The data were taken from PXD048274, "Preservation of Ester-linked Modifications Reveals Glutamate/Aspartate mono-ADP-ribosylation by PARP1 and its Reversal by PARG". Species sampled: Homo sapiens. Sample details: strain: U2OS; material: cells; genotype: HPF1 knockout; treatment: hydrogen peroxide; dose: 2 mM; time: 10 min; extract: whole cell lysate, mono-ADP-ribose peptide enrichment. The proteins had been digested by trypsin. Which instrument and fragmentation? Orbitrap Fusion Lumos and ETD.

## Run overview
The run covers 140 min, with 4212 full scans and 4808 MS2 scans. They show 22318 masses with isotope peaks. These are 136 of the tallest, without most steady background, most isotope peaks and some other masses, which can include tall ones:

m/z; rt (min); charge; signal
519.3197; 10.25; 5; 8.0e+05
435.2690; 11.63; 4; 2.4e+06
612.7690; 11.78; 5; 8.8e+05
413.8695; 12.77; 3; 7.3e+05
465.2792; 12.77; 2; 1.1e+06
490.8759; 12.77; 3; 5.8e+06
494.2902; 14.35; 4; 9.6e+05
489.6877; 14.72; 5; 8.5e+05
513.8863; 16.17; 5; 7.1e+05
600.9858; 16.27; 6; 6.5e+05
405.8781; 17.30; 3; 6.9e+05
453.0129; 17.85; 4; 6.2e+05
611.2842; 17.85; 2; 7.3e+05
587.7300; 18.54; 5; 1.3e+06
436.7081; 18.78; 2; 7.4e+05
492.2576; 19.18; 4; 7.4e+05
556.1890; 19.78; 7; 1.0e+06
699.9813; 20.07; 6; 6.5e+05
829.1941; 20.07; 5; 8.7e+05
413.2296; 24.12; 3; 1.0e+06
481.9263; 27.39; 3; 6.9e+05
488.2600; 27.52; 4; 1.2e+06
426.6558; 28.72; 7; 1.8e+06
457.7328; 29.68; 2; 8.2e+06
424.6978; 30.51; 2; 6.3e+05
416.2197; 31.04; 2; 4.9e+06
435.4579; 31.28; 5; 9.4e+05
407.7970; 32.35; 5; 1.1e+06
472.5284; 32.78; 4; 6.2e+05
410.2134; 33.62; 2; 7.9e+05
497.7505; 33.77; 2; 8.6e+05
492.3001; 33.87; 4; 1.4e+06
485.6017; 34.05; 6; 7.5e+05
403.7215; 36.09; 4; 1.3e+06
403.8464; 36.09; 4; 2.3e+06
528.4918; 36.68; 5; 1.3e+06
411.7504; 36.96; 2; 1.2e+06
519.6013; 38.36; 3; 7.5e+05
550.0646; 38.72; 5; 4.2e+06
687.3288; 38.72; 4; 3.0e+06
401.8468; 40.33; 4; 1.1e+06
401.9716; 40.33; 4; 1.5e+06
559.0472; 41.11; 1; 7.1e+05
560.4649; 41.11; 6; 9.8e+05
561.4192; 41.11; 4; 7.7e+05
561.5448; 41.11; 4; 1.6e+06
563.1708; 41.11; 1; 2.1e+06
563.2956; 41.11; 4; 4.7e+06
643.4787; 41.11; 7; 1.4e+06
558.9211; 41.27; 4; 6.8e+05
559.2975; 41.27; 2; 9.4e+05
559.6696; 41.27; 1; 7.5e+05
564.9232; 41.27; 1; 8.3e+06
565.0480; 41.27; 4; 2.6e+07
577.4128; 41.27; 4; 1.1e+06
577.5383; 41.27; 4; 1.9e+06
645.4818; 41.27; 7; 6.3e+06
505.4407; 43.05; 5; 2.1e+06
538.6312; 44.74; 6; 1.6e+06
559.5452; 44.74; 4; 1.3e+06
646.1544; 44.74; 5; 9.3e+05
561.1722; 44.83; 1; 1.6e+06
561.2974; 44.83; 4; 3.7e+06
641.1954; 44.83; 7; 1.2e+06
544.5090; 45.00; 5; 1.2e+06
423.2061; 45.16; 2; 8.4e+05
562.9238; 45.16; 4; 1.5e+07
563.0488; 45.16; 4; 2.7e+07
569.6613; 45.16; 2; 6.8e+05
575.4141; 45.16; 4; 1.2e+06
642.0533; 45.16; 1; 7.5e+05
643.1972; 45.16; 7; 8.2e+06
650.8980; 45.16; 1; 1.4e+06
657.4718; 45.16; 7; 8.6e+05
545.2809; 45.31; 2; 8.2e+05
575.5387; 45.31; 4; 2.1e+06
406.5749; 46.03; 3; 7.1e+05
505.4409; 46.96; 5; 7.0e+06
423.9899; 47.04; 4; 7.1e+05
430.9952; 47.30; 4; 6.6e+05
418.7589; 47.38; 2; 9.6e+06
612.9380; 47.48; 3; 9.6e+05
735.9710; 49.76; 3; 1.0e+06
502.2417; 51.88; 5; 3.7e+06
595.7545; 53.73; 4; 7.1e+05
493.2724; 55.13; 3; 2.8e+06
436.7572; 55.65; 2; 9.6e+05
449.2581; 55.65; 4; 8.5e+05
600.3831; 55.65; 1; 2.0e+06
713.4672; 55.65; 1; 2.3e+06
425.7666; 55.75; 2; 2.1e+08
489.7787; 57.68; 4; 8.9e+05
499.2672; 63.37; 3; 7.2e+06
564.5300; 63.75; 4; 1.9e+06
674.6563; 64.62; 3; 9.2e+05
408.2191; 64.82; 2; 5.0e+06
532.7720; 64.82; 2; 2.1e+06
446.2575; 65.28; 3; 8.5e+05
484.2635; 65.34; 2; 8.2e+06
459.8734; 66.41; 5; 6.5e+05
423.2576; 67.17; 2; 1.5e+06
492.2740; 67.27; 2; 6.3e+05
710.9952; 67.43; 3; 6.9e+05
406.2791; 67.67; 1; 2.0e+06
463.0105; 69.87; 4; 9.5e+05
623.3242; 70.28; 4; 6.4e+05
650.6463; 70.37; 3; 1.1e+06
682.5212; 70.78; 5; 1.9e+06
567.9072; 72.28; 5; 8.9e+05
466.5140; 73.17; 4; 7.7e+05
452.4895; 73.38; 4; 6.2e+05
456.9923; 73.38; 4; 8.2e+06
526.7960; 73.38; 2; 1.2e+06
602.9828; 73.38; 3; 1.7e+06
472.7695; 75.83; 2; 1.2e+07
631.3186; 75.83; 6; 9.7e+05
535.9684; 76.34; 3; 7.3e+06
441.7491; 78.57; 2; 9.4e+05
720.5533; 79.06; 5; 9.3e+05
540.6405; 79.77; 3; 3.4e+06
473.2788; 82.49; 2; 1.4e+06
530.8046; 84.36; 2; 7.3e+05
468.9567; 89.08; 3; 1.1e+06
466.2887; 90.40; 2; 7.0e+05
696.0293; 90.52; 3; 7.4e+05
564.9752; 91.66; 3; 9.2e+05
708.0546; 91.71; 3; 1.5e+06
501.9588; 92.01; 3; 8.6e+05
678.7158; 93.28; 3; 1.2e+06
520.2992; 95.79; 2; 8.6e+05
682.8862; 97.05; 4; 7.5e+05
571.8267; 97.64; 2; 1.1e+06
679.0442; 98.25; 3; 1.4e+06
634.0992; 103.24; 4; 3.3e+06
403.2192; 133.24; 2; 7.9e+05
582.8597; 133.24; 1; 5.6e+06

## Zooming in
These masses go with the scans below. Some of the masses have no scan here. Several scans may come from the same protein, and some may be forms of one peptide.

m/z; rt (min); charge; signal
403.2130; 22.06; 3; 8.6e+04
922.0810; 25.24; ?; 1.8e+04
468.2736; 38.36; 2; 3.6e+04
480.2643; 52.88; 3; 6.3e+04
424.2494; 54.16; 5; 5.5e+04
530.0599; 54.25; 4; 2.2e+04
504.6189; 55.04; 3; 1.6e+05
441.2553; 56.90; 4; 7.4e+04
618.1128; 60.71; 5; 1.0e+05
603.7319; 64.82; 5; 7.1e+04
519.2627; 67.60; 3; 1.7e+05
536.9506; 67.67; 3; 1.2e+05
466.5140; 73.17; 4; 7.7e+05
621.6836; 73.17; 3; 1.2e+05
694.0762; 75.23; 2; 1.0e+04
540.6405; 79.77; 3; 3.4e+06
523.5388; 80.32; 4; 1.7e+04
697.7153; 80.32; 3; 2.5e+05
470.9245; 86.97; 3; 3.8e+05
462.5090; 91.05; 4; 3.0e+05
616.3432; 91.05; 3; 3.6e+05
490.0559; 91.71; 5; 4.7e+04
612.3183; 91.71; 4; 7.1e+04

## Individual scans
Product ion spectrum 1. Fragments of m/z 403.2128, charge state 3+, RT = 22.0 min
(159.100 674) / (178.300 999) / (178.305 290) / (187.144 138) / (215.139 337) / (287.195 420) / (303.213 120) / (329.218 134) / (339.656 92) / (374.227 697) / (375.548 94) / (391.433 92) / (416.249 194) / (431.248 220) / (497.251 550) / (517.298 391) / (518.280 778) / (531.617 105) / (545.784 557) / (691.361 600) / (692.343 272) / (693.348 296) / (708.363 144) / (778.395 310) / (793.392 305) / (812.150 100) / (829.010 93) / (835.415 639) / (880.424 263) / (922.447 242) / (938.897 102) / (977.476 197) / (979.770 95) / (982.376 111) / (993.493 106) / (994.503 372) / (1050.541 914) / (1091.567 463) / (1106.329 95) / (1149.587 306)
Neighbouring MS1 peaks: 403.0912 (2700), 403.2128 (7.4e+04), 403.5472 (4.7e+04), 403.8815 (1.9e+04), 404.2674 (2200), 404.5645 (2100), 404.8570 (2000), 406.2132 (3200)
Candidate sequences:
- TLPSTSSSGSKR - almost certain
From: Nuclear factor 1 C-type (NFIC, P08651)
Fragment annotation: 1050.541 -> c_11; 518.280 -> z_5; 374.227 -> z_3; 159.100 -> z_1; 835.415 -> c_9; 691.361 -> c_7; 545.784 -> z_11(2+); 1091.567 -> z_11+H; 287.195 -> z_2; 517.298 -> c_5; 778.395 -> c_8; 793.392 -> z_8; 693.348 -> z_7+H; 692.343 -> z_7; 880.424 -> z_9; 922.447 -> c_10; 431.248 -> z_4; 977.476 -> z_10; 416.249 -> c_4; 708.363 -> y_7; 329.218 -> c_3; 303.213 -> y_2; 993.493 -> y_10

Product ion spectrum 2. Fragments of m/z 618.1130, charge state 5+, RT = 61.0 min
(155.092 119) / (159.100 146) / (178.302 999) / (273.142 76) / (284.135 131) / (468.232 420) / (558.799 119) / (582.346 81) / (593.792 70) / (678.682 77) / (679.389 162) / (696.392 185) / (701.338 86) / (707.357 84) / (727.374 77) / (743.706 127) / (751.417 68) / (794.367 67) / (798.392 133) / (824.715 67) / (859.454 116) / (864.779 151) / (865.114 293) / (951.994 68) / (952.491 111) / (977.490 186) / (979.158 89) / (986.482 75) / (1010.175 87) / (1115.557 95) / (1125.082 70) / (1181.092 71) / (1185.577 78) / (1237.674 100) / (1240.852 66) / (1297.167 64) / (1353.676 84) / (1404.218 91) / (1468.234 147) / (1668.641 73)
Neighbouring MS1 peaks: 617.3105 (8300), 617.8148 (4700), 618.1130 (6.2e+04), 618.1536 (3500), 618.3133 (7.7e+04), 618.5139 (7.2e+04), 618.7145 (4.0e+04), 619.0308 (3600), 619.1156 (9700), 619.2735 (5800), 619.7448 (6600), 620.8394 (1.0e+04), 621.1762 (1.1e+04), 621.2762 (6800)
Candidate sequences:
- HEVEKSEISENTDASGKIEKYNVPLNR - highly likely
From: LIM domain and actin-binding protein 1 (LIMA1, Q9UHB6)
Fragment annotation: 696.392 -> z_6; 679.389 -> z_11(2+); 159.100 -> z_1; 284.135 -> c_2; 743.706 -> c_20(3+); 155.092 -> c_1; 558.799 -> z_9(2+); 859.454 -> z_7; 952.491 -> z_17(2+) M+1; 582.346 -> z_5; 1185.577 -> c_10; 727.374 -> c_6; 273.142 -> z_2; 986.482 -> c_18(2+); 1181.092 -> z_21(2+); 951.994 -> z_17(2+); 751.417 -> z_13(2+)

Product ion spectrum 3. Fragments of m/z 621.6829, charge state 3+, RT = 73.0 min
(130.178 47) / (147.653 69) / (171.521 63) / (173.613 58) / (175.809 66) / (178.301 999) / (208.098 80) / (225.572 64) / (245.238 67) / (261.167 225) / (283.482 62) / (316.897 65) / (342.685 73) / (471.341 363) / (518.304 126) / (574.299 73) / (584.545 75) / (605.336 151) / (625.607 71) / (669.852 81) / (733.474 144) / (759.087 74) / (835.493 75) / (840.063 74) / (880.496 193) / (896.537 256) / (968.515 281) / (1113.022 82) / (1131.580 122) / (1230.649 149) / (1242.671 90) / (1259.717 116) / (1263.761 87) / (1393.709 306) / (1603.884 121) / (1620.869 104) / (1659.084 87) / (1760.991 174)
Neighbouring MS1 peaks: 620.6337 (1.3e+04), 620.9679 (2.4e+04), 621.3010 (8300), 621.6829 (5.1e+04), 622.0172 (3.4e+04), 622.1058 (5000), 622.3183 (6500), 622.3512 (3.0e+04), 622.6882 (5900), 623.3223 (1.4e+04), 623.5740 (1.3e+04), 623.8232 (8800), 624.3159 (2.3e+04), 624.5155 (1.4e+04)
Candidate sequences:
- SRKESYSIYVYKVLK - almost certain
From: Histone H2B type 1-J (H2BC11, P06899) (or a close relative)
Fragment annotation: 471.341 -> z_4; 1393.709 -> c_11; 968.515 -> c_8; 896.537 -> z_7; 261.167 -> c_2; 880.496 -> z_14(2+); 1760.991 -> z_14+H; 605.336 -> c_5; 1230.649 -> c_10; 733.474 -> z_6; 518.304 -> c_4; 1131.580 -> c_9; 1603.884 -> z_13; 1259.717 -> z_10; 1620.869 -> c_13

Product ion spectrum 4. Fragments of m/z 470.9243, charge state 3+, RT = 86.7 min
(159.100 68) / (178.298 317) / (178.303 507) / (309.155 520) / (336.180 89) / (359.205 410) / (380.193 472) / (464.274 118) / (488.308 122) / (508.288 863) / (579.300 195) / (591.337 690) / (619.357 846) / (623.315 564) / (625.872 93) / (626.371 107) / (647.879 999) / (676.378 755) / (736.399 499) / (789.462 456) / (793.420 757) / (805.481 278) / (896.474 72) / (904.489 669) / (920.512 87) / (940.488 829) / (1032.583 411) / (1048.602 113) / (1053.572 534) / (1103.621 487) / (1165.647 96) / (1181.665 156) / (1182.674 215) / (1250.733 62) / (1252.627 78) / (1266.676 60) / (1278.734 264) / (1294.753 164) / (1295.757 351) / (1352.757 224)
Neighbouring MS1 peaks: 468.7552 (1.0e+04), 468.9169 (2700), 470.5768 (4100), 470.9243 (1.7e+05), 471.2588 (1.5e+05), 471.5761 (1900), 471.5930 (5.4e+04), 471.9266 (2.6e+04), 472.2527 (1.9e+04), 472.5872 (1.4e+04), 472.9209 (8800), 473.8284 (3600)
Candidate sequences:
- QYAKDIGFIKLD - almost certain
From: Small ribosomal subunit protein uS14 (RPS29, P62273)
Fragment annotation: 647.879 -> c_11(2+); 508.288 -> c_4; 619.357 -> z_5; 940.488 -> c_8; 793.420 -> c_7; 676.378 -> z_6; 591.337 -> c_10(2+); 904.489 -> z_8; 623.315 -> c_5; 1053.572 -> c_9; 309.155 -> c_2; 736.399 -> c_6; 1103.621 -> z_10; 380.193 -> c_3; 789.462 -> z_7; 1032.583 -> z_9; 359.205 -> z_3; 805.481 -> y_7; 1182.674 -> c_10 M+1; 1294.753 -> c_11; 1181.665 -> c_10; 488.308 -> y_4; 1048.602 -> y_9; 920.512 -> y_8; 1266.676 -> z_11

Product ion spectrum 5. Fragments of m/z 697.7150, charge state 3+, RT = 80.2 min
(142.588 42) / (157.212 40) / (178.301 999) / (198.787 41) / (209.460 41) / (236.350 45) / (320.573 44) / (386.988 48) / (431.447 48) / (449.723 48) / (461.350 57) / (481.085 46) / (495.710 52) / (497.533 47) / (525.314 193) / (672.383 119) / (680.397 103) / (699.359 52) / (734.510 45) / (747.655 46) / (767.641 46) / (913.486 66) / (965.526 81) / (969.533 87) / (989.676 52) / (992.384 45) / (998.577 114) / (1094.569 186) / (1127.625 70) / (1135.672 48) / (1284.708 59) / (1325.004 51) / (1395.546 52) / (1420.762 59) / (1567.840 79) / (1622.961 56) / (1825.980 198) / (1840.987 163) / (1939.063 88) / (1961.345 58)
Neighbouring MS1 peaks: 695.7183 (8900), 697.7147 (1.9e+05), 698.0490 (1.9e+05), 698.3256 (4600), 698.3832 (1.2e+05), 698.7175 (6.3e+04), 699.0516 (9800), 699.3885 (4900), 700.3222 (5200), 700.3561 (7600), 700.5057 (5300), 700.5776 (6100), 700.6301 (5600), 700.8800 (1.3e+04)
Candidate sequences:
- HIGISFTPKEVGEHVVSVR - highly likely
From: Filamin-C (FLNC, Q14315)
Fragment annotation: 1825.980 -> z_17+H; 525.314 -> c_5; 1094.569 -> z_10; 1840.987 -> y_17; 672.383 -> c_6; 998.577 -> c_9; 680.397 -> z_6; 1939.063 -> z_18+H; 969.533 -> z_18(2+); 965.526 -> z_9; 1567.840 -> z_14; 1127.625 -> c_10; 1420.762 -> z_13

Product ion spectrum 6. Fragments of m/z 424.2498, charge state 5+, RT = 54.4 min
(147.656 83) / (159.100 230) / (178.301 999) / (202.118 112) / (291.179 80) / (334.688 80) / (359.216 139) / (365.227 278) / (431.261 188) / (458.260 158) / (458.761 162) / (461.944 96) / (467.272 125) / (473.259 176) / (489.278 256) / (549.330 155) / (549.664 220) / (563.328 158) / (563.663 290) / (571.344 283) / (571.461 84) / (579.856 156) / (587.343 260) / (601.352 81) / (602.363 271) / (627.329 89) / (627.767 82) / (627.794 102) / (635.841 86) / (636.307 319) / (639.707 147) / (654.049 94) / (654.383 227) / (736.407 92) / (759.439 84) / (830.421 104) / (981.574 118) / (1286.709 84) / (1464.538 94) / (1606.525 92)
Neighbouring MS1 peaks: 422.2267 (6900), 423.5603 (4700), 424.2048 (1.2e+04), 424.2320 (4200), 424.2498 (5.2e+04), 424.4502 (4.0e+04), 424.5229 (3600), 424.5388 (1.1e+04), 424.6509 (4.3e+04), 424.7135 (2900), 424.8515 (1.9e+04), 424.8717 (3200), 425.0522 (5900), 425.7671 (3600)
Candidate sequences:
- SPTKAPHLQLIEGKKNSLR - almost certain
From: Band 4.1-like protein 2 (EPB41L2, O43491)
Fragment annotation: 563.663 -> z_15(3+) M+1; 571.344 -> z_10(2+); 365.227 -> z_6(2+); 602.363 -> c_11(2+); 587.343 -> c_16(3+); 489.278 -> c_9(2+); 159.100 -> z_1; 549.664 -> c_15(3+) M+1; 431.261 -> c_4; 473.259 -> z_4; 458.761 -> z_8(2+) M+1; 563.328 -> z_15(3+); 458.260 -> z_8(2+); 549.330 -> c_15(3+); 639.707 -> z_17(3+); 359.216 -> z_3; 202.118 -> c_2; 654.049 -> c_18(3+); 736.407 -> c_7; 759.439 -> c_14(2+); 601.352 -> z_5

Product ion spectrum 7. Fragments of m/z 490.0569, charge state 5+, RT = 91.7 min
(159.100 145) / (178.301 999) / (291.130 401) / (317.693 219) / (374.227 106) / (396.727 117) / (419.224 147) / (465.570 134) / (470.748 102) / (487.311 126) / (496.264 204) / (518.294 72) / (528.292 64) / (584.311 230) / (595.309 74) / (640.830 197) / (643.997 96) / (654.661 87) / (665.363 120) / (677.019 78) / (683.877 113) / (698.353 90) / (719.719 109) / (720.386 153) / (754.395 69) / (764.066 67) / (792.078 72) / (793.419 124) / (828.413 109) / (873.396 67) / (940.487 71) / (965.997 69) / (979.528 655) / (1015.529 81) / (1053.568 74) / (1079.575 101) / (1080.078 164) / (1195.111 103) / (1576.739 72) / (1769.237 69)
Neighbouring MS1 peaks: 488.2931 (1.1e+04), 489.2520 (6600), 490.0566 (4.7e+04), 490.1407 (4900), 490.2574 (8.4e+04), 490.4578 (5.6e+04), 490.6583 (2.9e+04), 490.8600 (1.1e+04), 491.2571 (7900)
Candidate sequences:
- TDGKVFQFLNAKC(cam)ESAFLSKR - almost certain
From: Large ribosomal subunit protein eL24 (RPL24, P83731)
Fragment annotation: 291.130 -> c_3; 584.311 -> c_10(2+); 317.693 -> z_5(2+); 640.830 -> z_11(2+); 419.224 -> c_4; 159.100 -> z_1; 465.570 -> z_12(3+); 487.311 -> z_4; 793.419 -> c_7; 665.363 -> c_6; 396.727 -> z_7(2+); 683.877 -> c_12(2+); 828.413 -> c_14(2+); 719.719 -> z_18(3+); 374.227 -> z_3; 470.748 -> c_8(2+); 643.997 -> z_16(3+); 677.019 -> z_17(3+); 1053.568 -> c_9; 518.294 -> c_5; 940.487 -> c_8; 754.395 -> z_13(2+)

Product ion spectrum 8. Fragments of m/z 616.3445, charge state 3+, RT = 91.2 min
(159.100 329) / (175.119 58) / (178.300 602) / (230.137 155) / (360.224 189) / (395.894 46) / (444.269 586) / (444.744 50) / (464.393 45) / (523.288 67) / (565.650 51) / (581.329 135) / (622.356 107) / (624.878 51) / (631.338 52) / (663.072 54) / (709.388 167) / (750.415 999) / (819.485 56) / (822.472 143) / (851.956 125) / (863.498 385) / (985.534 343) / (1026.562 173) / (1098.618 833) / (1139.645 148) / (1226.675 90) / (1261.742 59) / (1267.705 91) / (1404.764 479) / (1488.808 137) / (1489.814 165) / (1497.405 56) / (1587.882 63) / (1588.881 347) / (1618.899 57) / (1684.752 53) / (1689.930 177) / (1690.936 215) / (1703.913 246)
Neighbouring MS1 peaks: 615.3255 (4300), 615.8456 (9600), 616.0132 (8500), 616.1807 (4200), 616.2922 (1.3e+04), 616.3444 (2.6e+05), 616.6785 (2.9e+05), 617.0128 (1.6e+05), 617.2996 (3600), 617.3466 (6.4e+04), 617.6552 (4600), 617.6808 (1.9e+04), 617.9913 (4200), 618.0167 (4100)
Candidate sequences:
- KDVYVQLYLQHLTAR - almost certain
From: Lamina-associated polypeptide 2, isoform alpha (TMPO, P42166)
Fragment annotation: 750.415 -> c_6; 1098.618 -> z_9; 444.269 -> z_4; 1404.764 -> c_11; 863.498 -> c_7; 1588.881 -> z_13+H; 985.534 -> z_8; 159.100 -> z_1; 1703.913 -> z_14+H; 1690.936 -> c_14 M+1; 360.224 -> c_3; 1689.930 -> c_14; 1026.562 -> c_8; 709.388 -> z_6; 1489.814 -> z_12+H; 230.137 -> z_2; 1139.645 -> c_9; 822.472 -> z_7; 1488.808 -> z_12; 581.329 -> z_5; 851.956 -> z_14(2+); 622.356 -> c_5; 1267.705 -> c_10; 1226.675 -> z_10; 523.288 -> c_4; 1587.882 -> z_13; 175.119 -> y_1; 1618.899 -> c_13

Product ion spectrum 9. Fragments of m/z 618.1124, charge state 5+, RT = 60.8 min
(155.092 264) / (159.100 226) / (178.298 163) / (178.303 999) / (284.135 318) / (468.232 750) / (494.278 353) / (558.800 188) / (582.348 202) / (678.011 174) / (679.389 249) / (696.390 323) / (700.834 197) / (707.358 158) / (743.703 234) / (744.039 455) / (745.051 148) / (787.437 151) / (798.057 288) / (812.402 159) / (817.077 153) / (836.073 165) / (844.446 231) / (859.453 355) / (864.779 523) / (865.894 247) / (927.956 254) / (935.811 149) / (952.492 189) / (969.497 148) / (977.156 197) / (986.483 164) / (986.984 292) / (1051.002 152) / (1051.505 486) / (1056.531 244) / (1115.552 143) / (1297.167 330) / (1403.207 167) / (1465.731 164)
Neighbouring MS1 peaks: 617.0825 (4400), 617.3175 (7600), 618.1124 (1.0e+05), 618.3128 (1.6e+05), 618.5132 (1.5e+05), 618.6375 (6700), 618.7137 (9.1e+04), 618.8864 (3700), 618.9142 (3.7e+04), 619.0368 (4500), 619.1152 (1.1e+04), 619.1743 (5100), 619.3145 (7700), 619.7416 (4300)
Same precursor as scan 2 and at about the same time. Recurring here: that scan's c_18(2+), c_20(3+), z_1, z_5, z_6, z_7, z_9(2+) and z_11(2+).
Candidate sequences:
- HEVEKSEISENTDASGKIEKYNVPLNR - highly likely
From: LIM domain and actin-binding protein 1 (LIMA1, Q9UHB6)
Fragment annotation: 744.039 -> c_20(3+) M+1; 859.453 -> z_7; 494.278 -> z_8(2+); 696.390 -> z_6; 284.135 -> c_2; 986.984 -> c_18(2+) M+1; 798.057 -> c_21(3+); 155.092 -> c_1; 679.389 -> z_11(2+); 865.894 -> c_16(2+); 1056.531 -> c_9; 743.703 -> c_20(3+); 844.446 -> z_15(2+); 159.100 -> z_1; 582.348 -> z_5; 700.834 -> c_12(2+); 977.156 -> c_26(3+); 558.800 -> z_9(2+); 678.011 -> z_18(3+); 836.073 -> c_22(3+); 986.483 -> c_18(2+); 1051.002 -> c_19(2+); 969.497 -> c_8

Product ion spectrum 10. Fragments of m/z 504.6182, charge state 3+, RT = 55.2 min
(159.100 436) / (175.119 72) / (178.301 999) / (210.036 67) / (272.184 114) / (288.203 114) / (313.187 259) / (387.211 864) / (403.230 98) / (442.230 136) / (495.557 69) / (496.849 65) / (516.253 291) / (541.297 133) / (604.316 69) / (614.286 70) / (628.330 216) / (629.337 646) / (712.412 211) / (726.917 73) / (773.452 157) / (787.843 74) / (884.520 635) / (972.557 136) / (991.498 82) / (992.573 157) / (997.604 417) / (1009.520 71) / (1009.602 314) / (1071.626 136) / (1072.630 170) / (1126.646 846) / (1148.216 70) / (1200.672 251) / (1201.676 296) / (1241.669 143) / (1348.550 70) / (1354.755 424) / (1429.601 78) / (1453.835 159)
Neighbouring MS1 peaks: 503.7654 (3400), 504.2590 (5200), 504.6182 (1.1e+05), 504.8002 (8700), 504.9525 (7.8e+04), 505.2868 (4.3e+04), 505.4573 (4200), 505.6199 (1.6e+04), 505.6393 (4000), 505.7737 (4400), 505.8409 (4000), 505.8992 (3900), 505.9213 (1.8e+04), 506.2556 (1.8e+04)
Candidate sequences:
- TPPEVSKKLEDIR - almost certain
From: Splicing factor 3B subunit 3 (SF3B3, Q15393)
Fragment annotation: 387.211 -> z_3; 1126.646 -> c_10; 629.337 -> z_5; 884.520 -> c_8; 159.100 -> z_1; 1354.755 -> c_12; 997.604 -> c_9; 1201.676 -> z_10+H; 516.253 -> z_4; 313.187 -> c_3; 1200.672 -> z_10; 628.330 -> c_6; 1072.630 -> z_9+H; 773.452 -> y_6; 1241.669 -> c_11; 972.557 -> z_8; 442.230 -> c_4; 1071.626 -> z_9; 541.297 -> c_5; 272.184 -> z_2; 288.203 -> y_2; 403.230 -> y_3; 175.119 -> y_1

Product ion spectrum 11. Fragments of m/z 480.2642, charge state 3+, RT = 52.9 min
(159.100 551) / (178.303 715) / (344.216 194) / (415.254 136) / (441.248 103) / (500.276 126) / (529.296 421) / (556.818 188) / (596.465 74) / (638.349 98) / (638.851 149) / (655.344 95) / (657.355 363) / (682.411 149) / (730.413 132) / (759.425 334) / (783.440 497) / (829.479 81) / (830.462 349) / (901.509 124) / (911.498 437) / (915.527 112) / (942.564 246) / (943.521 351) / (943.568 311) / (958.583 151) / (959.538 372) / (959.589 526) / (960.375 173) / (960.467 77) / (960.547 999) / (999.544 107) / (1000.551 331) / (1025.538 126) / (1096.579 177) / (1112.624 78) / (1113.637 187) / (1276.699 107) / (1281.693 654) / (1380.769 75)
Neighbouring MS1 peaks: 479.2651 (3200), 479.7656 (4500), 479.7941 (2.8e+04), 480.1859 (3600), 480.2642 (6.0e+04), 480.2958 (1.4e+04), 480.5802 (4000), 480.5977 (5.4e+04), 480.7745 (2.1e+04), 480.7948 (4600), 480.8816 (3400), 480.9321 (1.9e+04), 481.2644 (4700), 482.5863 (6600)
Candidate sequences:
- FYLDVKQNAKGR - almost certain
From: Transcriptional regulator protein Pur-beta (PURB, Q96QR8) (or a close relative)
Fragment annotation: 1281.693 -> c_11; 159.100 -> z_1; 783.440 -> c_6; 911.498 -> c_7; 529.296 -> z_5; 657.355 -> z_6; 1000.551 -> z_9+H; 344.216 -> z_3; 556.818 -> z_10(2+); 1113.637 -> z_10+H; 1096.579 -> c_9; 638.851 -> z_11(2+) M+1; 415.254 -> z_4; 1025.538 -> c_8; 500.276 -> z_9(2+); 1276.699 -> z_11+H; 999.544 -> z_9; 441.248 -> c_3; 638.349 -> z_11(2+); 655.344 -> c_5; 1112.624 -> z_10

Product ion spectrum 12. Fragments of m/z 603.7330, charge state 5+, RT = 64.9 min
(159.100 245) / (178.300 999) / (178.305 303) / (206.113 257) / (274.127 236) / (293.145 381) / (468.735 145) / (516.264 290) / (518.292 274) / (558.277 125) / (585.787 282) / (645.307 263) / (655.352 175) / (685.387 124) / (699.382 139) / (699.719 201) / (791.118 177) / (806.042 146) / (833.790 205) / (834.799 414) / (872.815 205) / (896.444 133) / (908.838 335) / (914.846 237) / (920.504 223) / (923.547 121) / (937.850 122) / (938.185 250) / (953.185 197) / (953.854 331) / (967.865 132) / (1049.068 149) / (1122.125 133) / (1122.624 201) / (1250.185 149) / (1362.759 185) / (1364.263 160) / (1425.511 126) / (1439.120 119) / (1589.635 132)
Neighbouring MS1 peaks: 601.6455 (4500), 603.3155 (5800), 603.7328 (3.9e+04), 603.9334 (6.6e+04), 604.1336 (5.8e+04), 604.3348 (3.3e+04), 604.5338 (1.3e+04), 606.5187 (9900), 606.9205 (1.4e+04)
Candidate sequences:
- TSSKPHKHLPPAALHLIAYYKENKDR - almost certain
From: Tyrosine-protein kinase BAZ1B (BAZ1B, Q9UIG0)
Fragment annotation: 293.145 -> c_3; 516.264 -> z_4; 585.787 -> z_9(2+); 518.292 -> c_5; 645.307 -> z_5; 206.113 -> c_2; 159.100 -> z_1; 914.846 -> c_24(3+); 274.127 -> z_2; 920.504 -> c_8; 699.719 -> z_18(3+) M+1; 1122.624 -> c_20(2+) M+1; 953.185 -> c_25(3+); 791.118 -> c_21(3+); 655.352 -> c_6; 468.735 -> z_7(2+); 699.382 -> z_18(3+); 1122.125 -> c_20(2+); 685.387 -> c_13(2+); 923.547 -> c_17(2+)

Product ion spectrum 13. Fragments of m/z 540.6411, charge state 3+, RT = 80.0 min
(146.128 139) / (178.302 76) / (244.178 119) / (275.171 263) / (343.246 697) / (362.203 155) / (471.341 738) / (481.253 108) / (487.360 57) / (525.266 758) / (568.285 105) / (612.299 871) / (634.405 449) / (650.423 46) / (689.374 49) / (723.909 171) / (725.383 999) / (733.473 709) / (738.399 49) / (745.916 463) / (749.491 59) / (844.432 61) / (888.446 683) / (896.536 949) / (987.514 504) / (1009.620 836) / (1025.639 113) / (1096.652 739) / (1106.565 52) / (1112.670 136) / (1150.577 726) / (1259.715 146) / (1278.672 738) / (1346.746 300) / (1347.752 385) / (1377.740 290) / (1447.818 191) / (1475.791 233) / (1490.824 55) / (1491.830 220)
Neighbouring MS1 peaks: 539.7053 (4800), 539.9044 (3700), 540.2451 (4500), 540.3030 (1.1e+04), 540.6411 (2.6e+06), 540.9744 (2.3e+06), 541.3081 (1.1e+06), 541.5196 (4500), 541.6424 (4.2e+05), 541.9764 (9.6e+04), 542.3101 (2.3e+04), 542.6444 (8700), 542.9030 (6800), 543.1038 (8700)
Compared with scan 3, the neutral mass is about 243.13 Da lighter. The peaks in common include that scan's z_4, z_6, z_7 and z_10. Moved by the same mass: that scan's c_4 to 275.171 (c_2 here), c_5 to 362.203 (c_3 here), c_8 to 725.383 (c_6 here), c_9 to 888.446 (c_7 here), c_10 to 987.514 (c_8 here).
Candidate sequences:
- KESYSIYVYKVLK - almost certain
From: Histone H2B type 1-J (H2BC11, P06899) (or a close relative)
Fragment annotation: 725.383 -> c_6; 896.536 -> z_7; 612.299 -> c_5; 1009.620 -> z_8; 525.266 -> c_4; 1096.652 -> z_9; 1278.672 -> c_10; 471.341 -> z_4; 1150.577 -> c_9; 733.473 -> z_6; 343.246 -> z_3; 888.446 -> c_7; 987.514 -> c_8; 745.916 -> c_12(2+); 634.405 -> z_5; 1347.752 -> z_11+H; 1346.746 -> z_11; 1377.740 -> c_11; 275.171 -> c_2; 1475.791 -> z_12; 362.203 -> c_3; 1259.715 -> z_10; 146.128 -> c_1; 1112.670 -> y_9; 244.178 -> z_2; 1025.639 -> y_8; 749.491 -> y_6; 487.360 -> y_4; 1490.824 -> c_12; 689.374 -> c_11(2+); 738.399 -> z_12(2+); 650.423 -> y_5

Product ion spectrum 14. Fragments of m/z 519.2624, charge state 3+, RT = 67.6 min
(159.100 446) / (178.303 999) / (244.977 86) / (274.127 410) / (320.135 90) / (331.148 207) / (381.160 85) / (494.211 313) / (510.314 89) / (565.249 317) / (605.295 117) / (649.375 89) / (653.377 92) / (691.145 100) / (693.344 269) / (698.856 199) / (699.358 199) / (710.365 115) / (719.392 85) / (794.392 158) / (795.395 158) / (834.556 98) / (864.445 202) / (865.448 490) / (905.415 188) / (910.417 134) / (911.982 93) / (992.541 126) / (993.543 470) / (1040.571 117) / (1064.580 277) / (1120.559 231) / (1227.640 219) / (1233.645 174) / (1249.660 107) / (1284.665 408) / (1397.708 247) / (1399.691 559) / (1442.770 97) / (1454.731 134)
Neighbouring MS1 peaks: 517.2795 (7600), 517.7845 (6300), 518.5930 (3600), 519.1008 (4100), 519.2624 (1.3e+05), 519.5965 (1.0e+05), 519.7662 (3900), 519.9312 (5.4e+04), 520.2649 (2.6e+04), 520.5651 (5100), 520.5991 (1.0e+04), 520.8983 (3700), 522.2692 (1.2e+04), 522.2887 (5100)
Candidate sequences:
- SGYLLPDTKAYGDR - almost certain
From: Endoplasmin (HSP90B1, P14625)
Fragment annotation: 159.100 -> z_1; 274.127 -> z_2; 565.249 -> z_5; 494.211 -> z_4; 693.344 -> z_6; 1120.559 -> z_10+H; 331.148 -> z_3; 864.445 -> c_8; 1233.645 -> z_11+H; 794.392 -> z_7; 795.395 -> z_7+H; 992.541 -> c_9

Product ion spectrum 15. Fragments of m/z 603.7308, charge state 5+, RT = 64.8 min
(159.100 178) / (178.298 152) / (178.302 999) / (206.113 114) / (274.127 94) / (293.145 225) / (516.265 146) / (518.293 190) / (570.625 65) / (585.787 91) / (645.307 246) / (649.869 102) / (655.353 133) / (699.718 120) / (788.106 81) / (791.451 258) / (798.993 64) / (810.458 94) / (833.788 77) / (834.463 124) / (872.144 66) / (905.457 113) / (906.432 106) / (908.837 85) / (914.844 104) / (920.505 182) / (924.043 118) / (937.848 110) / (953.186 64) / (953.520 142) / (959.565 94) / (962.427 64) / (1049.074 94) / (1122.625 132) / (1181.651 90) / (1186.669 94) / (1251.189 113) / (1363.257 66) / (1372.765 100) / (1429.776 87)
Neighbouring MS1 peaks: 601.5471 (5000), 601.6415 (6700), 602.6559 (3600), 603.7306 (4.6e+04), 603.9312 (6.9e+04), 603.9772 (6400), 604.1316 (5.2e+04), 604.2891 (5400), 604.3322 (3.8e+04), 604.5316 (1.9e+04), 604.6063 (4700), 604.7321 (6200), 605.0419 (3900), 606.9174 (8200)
Same precursor as scan 12 and at about the same time. The peaks in common include scan 12's c_8, c_24(3+), c_25(3+), z_1, z_2, z_4, z_5 and z_9(2+).
Candidate sequences:
- TSSKPHKHLPPAALHLIAYYKENKDR - almost certain
From: Tyrosine-protein kinase BAZ1B (BAZ1B, Q9UIG0)
Fragment annotation: 645.307 -> z_5; 293.145 -> c_3; 518.293 -> c_5; 920.505 -> c_8; 159.100 -> z_1; 516.265 -> z_4; 953.520 -> c_25(3+) M+1; 655.353 -> c_6; 206.113 -> c_2; 914.844 -> c_24(3+); 649.869 -> c_12(2+); 810.458 -> c_15(2+); 274.127 -> z_2; 585.787 -> z_9(2+); 872.144 -> c_23(3+); 953.186 -> c_25(3+)

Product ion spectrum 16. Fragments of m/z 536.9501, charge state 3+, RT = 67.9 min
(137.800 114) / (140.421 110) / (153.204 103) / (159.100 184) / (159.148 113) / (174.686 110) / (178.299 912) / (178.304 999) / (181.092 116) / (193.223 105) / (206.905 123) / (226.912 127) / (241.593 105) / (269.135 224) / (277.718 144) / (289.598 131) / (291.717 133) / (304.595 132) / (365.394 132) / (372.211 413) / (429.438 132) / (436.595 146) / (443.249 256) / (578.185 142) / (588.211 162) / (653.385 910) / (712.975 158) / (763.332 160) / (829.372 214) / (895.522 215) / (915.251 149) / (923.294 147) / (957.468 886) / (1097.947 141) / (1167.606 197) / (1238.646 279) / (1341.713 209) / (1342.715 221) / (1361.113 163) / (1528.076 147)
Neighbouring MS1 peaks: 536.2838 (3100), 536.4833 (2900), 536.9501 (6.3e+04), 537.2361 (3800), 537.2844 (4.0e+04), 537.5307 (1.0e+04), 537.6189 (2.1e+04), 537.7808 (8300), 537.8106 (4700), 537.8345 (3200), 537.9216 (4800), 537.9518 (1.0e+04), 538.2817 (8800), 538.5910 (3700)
Candidate sequences:
- HNYPWNKLPANVR - almost certain
From: Protein FAM91A1 (FAM91A1, Q658Y4)
Fragment annotation: 653.385 -> z_6; 957.468 -> c_7; 372.211 -> z_3; 1238.646 -> c_10; 443.249 -> z_4; 269.135 -> c_2; 1342.715 -> z_11 M+1; 895.522 -> z_8; 829.372 -> c_6; 1341.713 -> z_11; 1167.606 -> c_9; 159.100 -> z_1

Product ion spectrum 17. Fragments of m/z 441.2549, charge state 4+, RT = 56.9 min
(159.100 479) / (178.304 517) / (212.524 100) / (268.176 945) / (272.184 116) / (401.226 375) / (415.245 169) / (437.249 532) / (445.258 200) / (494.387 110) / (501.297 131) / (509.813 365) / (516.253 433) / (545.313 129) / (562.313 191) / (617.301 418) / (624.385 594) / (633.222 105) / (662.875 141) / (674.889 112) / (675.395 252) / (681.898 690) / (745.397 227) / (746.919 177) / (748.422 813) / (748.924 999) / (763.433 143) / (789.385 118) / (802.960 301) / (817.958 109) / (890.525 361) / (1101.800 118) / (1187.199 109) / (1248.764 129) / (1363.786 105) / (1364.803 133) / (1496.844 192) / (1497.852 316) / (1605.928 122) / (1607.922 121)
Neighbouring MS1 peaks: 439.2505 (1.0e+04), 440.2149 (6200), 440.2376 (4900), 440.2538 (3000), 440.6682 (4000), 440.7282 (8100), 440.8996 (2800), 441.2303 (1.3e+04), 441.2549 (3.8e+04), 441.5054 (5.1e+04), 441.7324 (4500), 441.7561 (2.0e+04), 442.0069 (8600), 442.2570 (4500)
Candidate sequences:
- IHFFLSKKKTDELR - almost certain
From: Protein DEK (DEK, P35659)
Fragment annotation: 748.924 -> z_12(2+) M+1; 268.176 -> c_2; 748.422 -> z_12(2+); 681.898 -> c_11(2+); 624.385 -> c_10(2+); 437.249 -> z_7(2+); 159.100 -> z_1; 516.253 -> z_4; 617.301 -> z_5; 401.226 -> z_3; 509.813 -> c_8(2+); 890.525 -> c_7; 1497.852 -> z_12+H M+1; 802.960 -> c_13(2+); 675.395 -> c_5; 745.397 -> z_6; 1496.844 -> z_12+H; 562.313 -> c_4; 415.245 -> c_3; 501.297 -> z_8(2+); 272.184 -> z_2; 674.889 -> z_11(2+)

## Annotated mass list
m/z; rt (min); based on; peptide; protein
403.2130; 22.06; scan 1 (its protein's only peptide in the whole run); TLPSTSSSGSKR; NFIC (rests on one peptide)
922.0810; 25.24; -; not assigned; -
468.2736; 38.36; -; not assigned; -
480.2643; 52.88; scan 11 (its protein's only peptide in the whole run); FYLDVKQNAKGR; PURB (or a close relative) (rests on one peptide)
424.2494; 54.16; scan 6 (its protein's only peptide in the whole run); SPTKAPHLQLIEGKKNSLR; EPB41L2 (rests on one peptide)
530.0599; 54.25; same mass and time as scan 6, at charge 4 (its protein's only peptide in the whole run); SPTKAPHLQLIEGKKNSLR; EPB41L2 (rests on one peptide)
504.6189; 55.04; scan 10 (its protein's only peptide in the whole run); TPPEVSKKLEDIR; SF3B3 (rests on one peptide)
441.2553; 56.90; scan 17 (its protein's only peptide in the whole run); IHFFLSKKKTDELR; DEK (rests on one peptide)
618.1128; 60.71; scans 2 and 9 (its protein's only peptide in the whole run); HEVEKSEISENTDASGKIEKYNVPLNR; LIMA1 (rests on one peptide)
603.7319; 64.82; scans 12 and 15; TSSKPHKHLPPAALHLIAYYKENKDR; BAZ1B
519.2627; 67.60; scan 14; SGYLLPDTKAYGDR; HSP90B1
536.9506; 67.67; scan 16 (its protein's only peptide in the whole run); HNYPWNKLPANVR; FAM91A1 (rests on one peptide)
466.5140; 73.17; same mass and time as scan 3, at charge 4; SRKESYSIYVYKVLK; H2BC11 (or a close relative)
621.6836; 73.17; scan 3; SRKESYSIYVYKVLK; H2BC11 (or a close relative)
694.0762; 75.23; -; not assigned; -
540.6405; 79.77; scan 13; KESYSIYVYKVLK; H2BC11 (or a close relative)
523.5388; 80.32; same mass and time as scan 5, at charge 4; HIGISFTPKEVGEHVVSVR; FLNC
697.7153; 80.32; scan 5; HIGISFTPKEVGEHVVSVR; FLNC
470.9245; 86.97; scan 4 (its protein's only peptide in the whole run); QYAKDIGFIKLD; RPS29 (rests on one peptide)
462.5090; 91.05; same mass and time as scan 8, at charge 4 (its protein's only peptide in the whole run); KDVYVQLYLQHLTAR; TMPO (rests on one peptide)
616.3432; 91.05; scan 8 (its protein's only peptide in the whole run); KDVYVQLYLQHLTAR; TMPO (rests on one peptide)
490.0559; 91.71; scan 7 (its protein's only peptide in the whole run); TDGKVFQFLNAKC(cam)ESAFLSKR; RPL24 (rests on one peptide)
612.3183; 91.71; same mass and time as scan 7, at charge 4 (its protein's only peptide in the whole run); TDGKVFQFLNAKC(cam)ESAFLSKR; RPL24 (rests on one peptide)

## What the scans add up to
- Scans 3 and 13: 2 peptides of Histone H2B type 1-J (H2BC11, P06899). These scans cover residues 33-47 of its 126 residues. Each could also come from a close relative.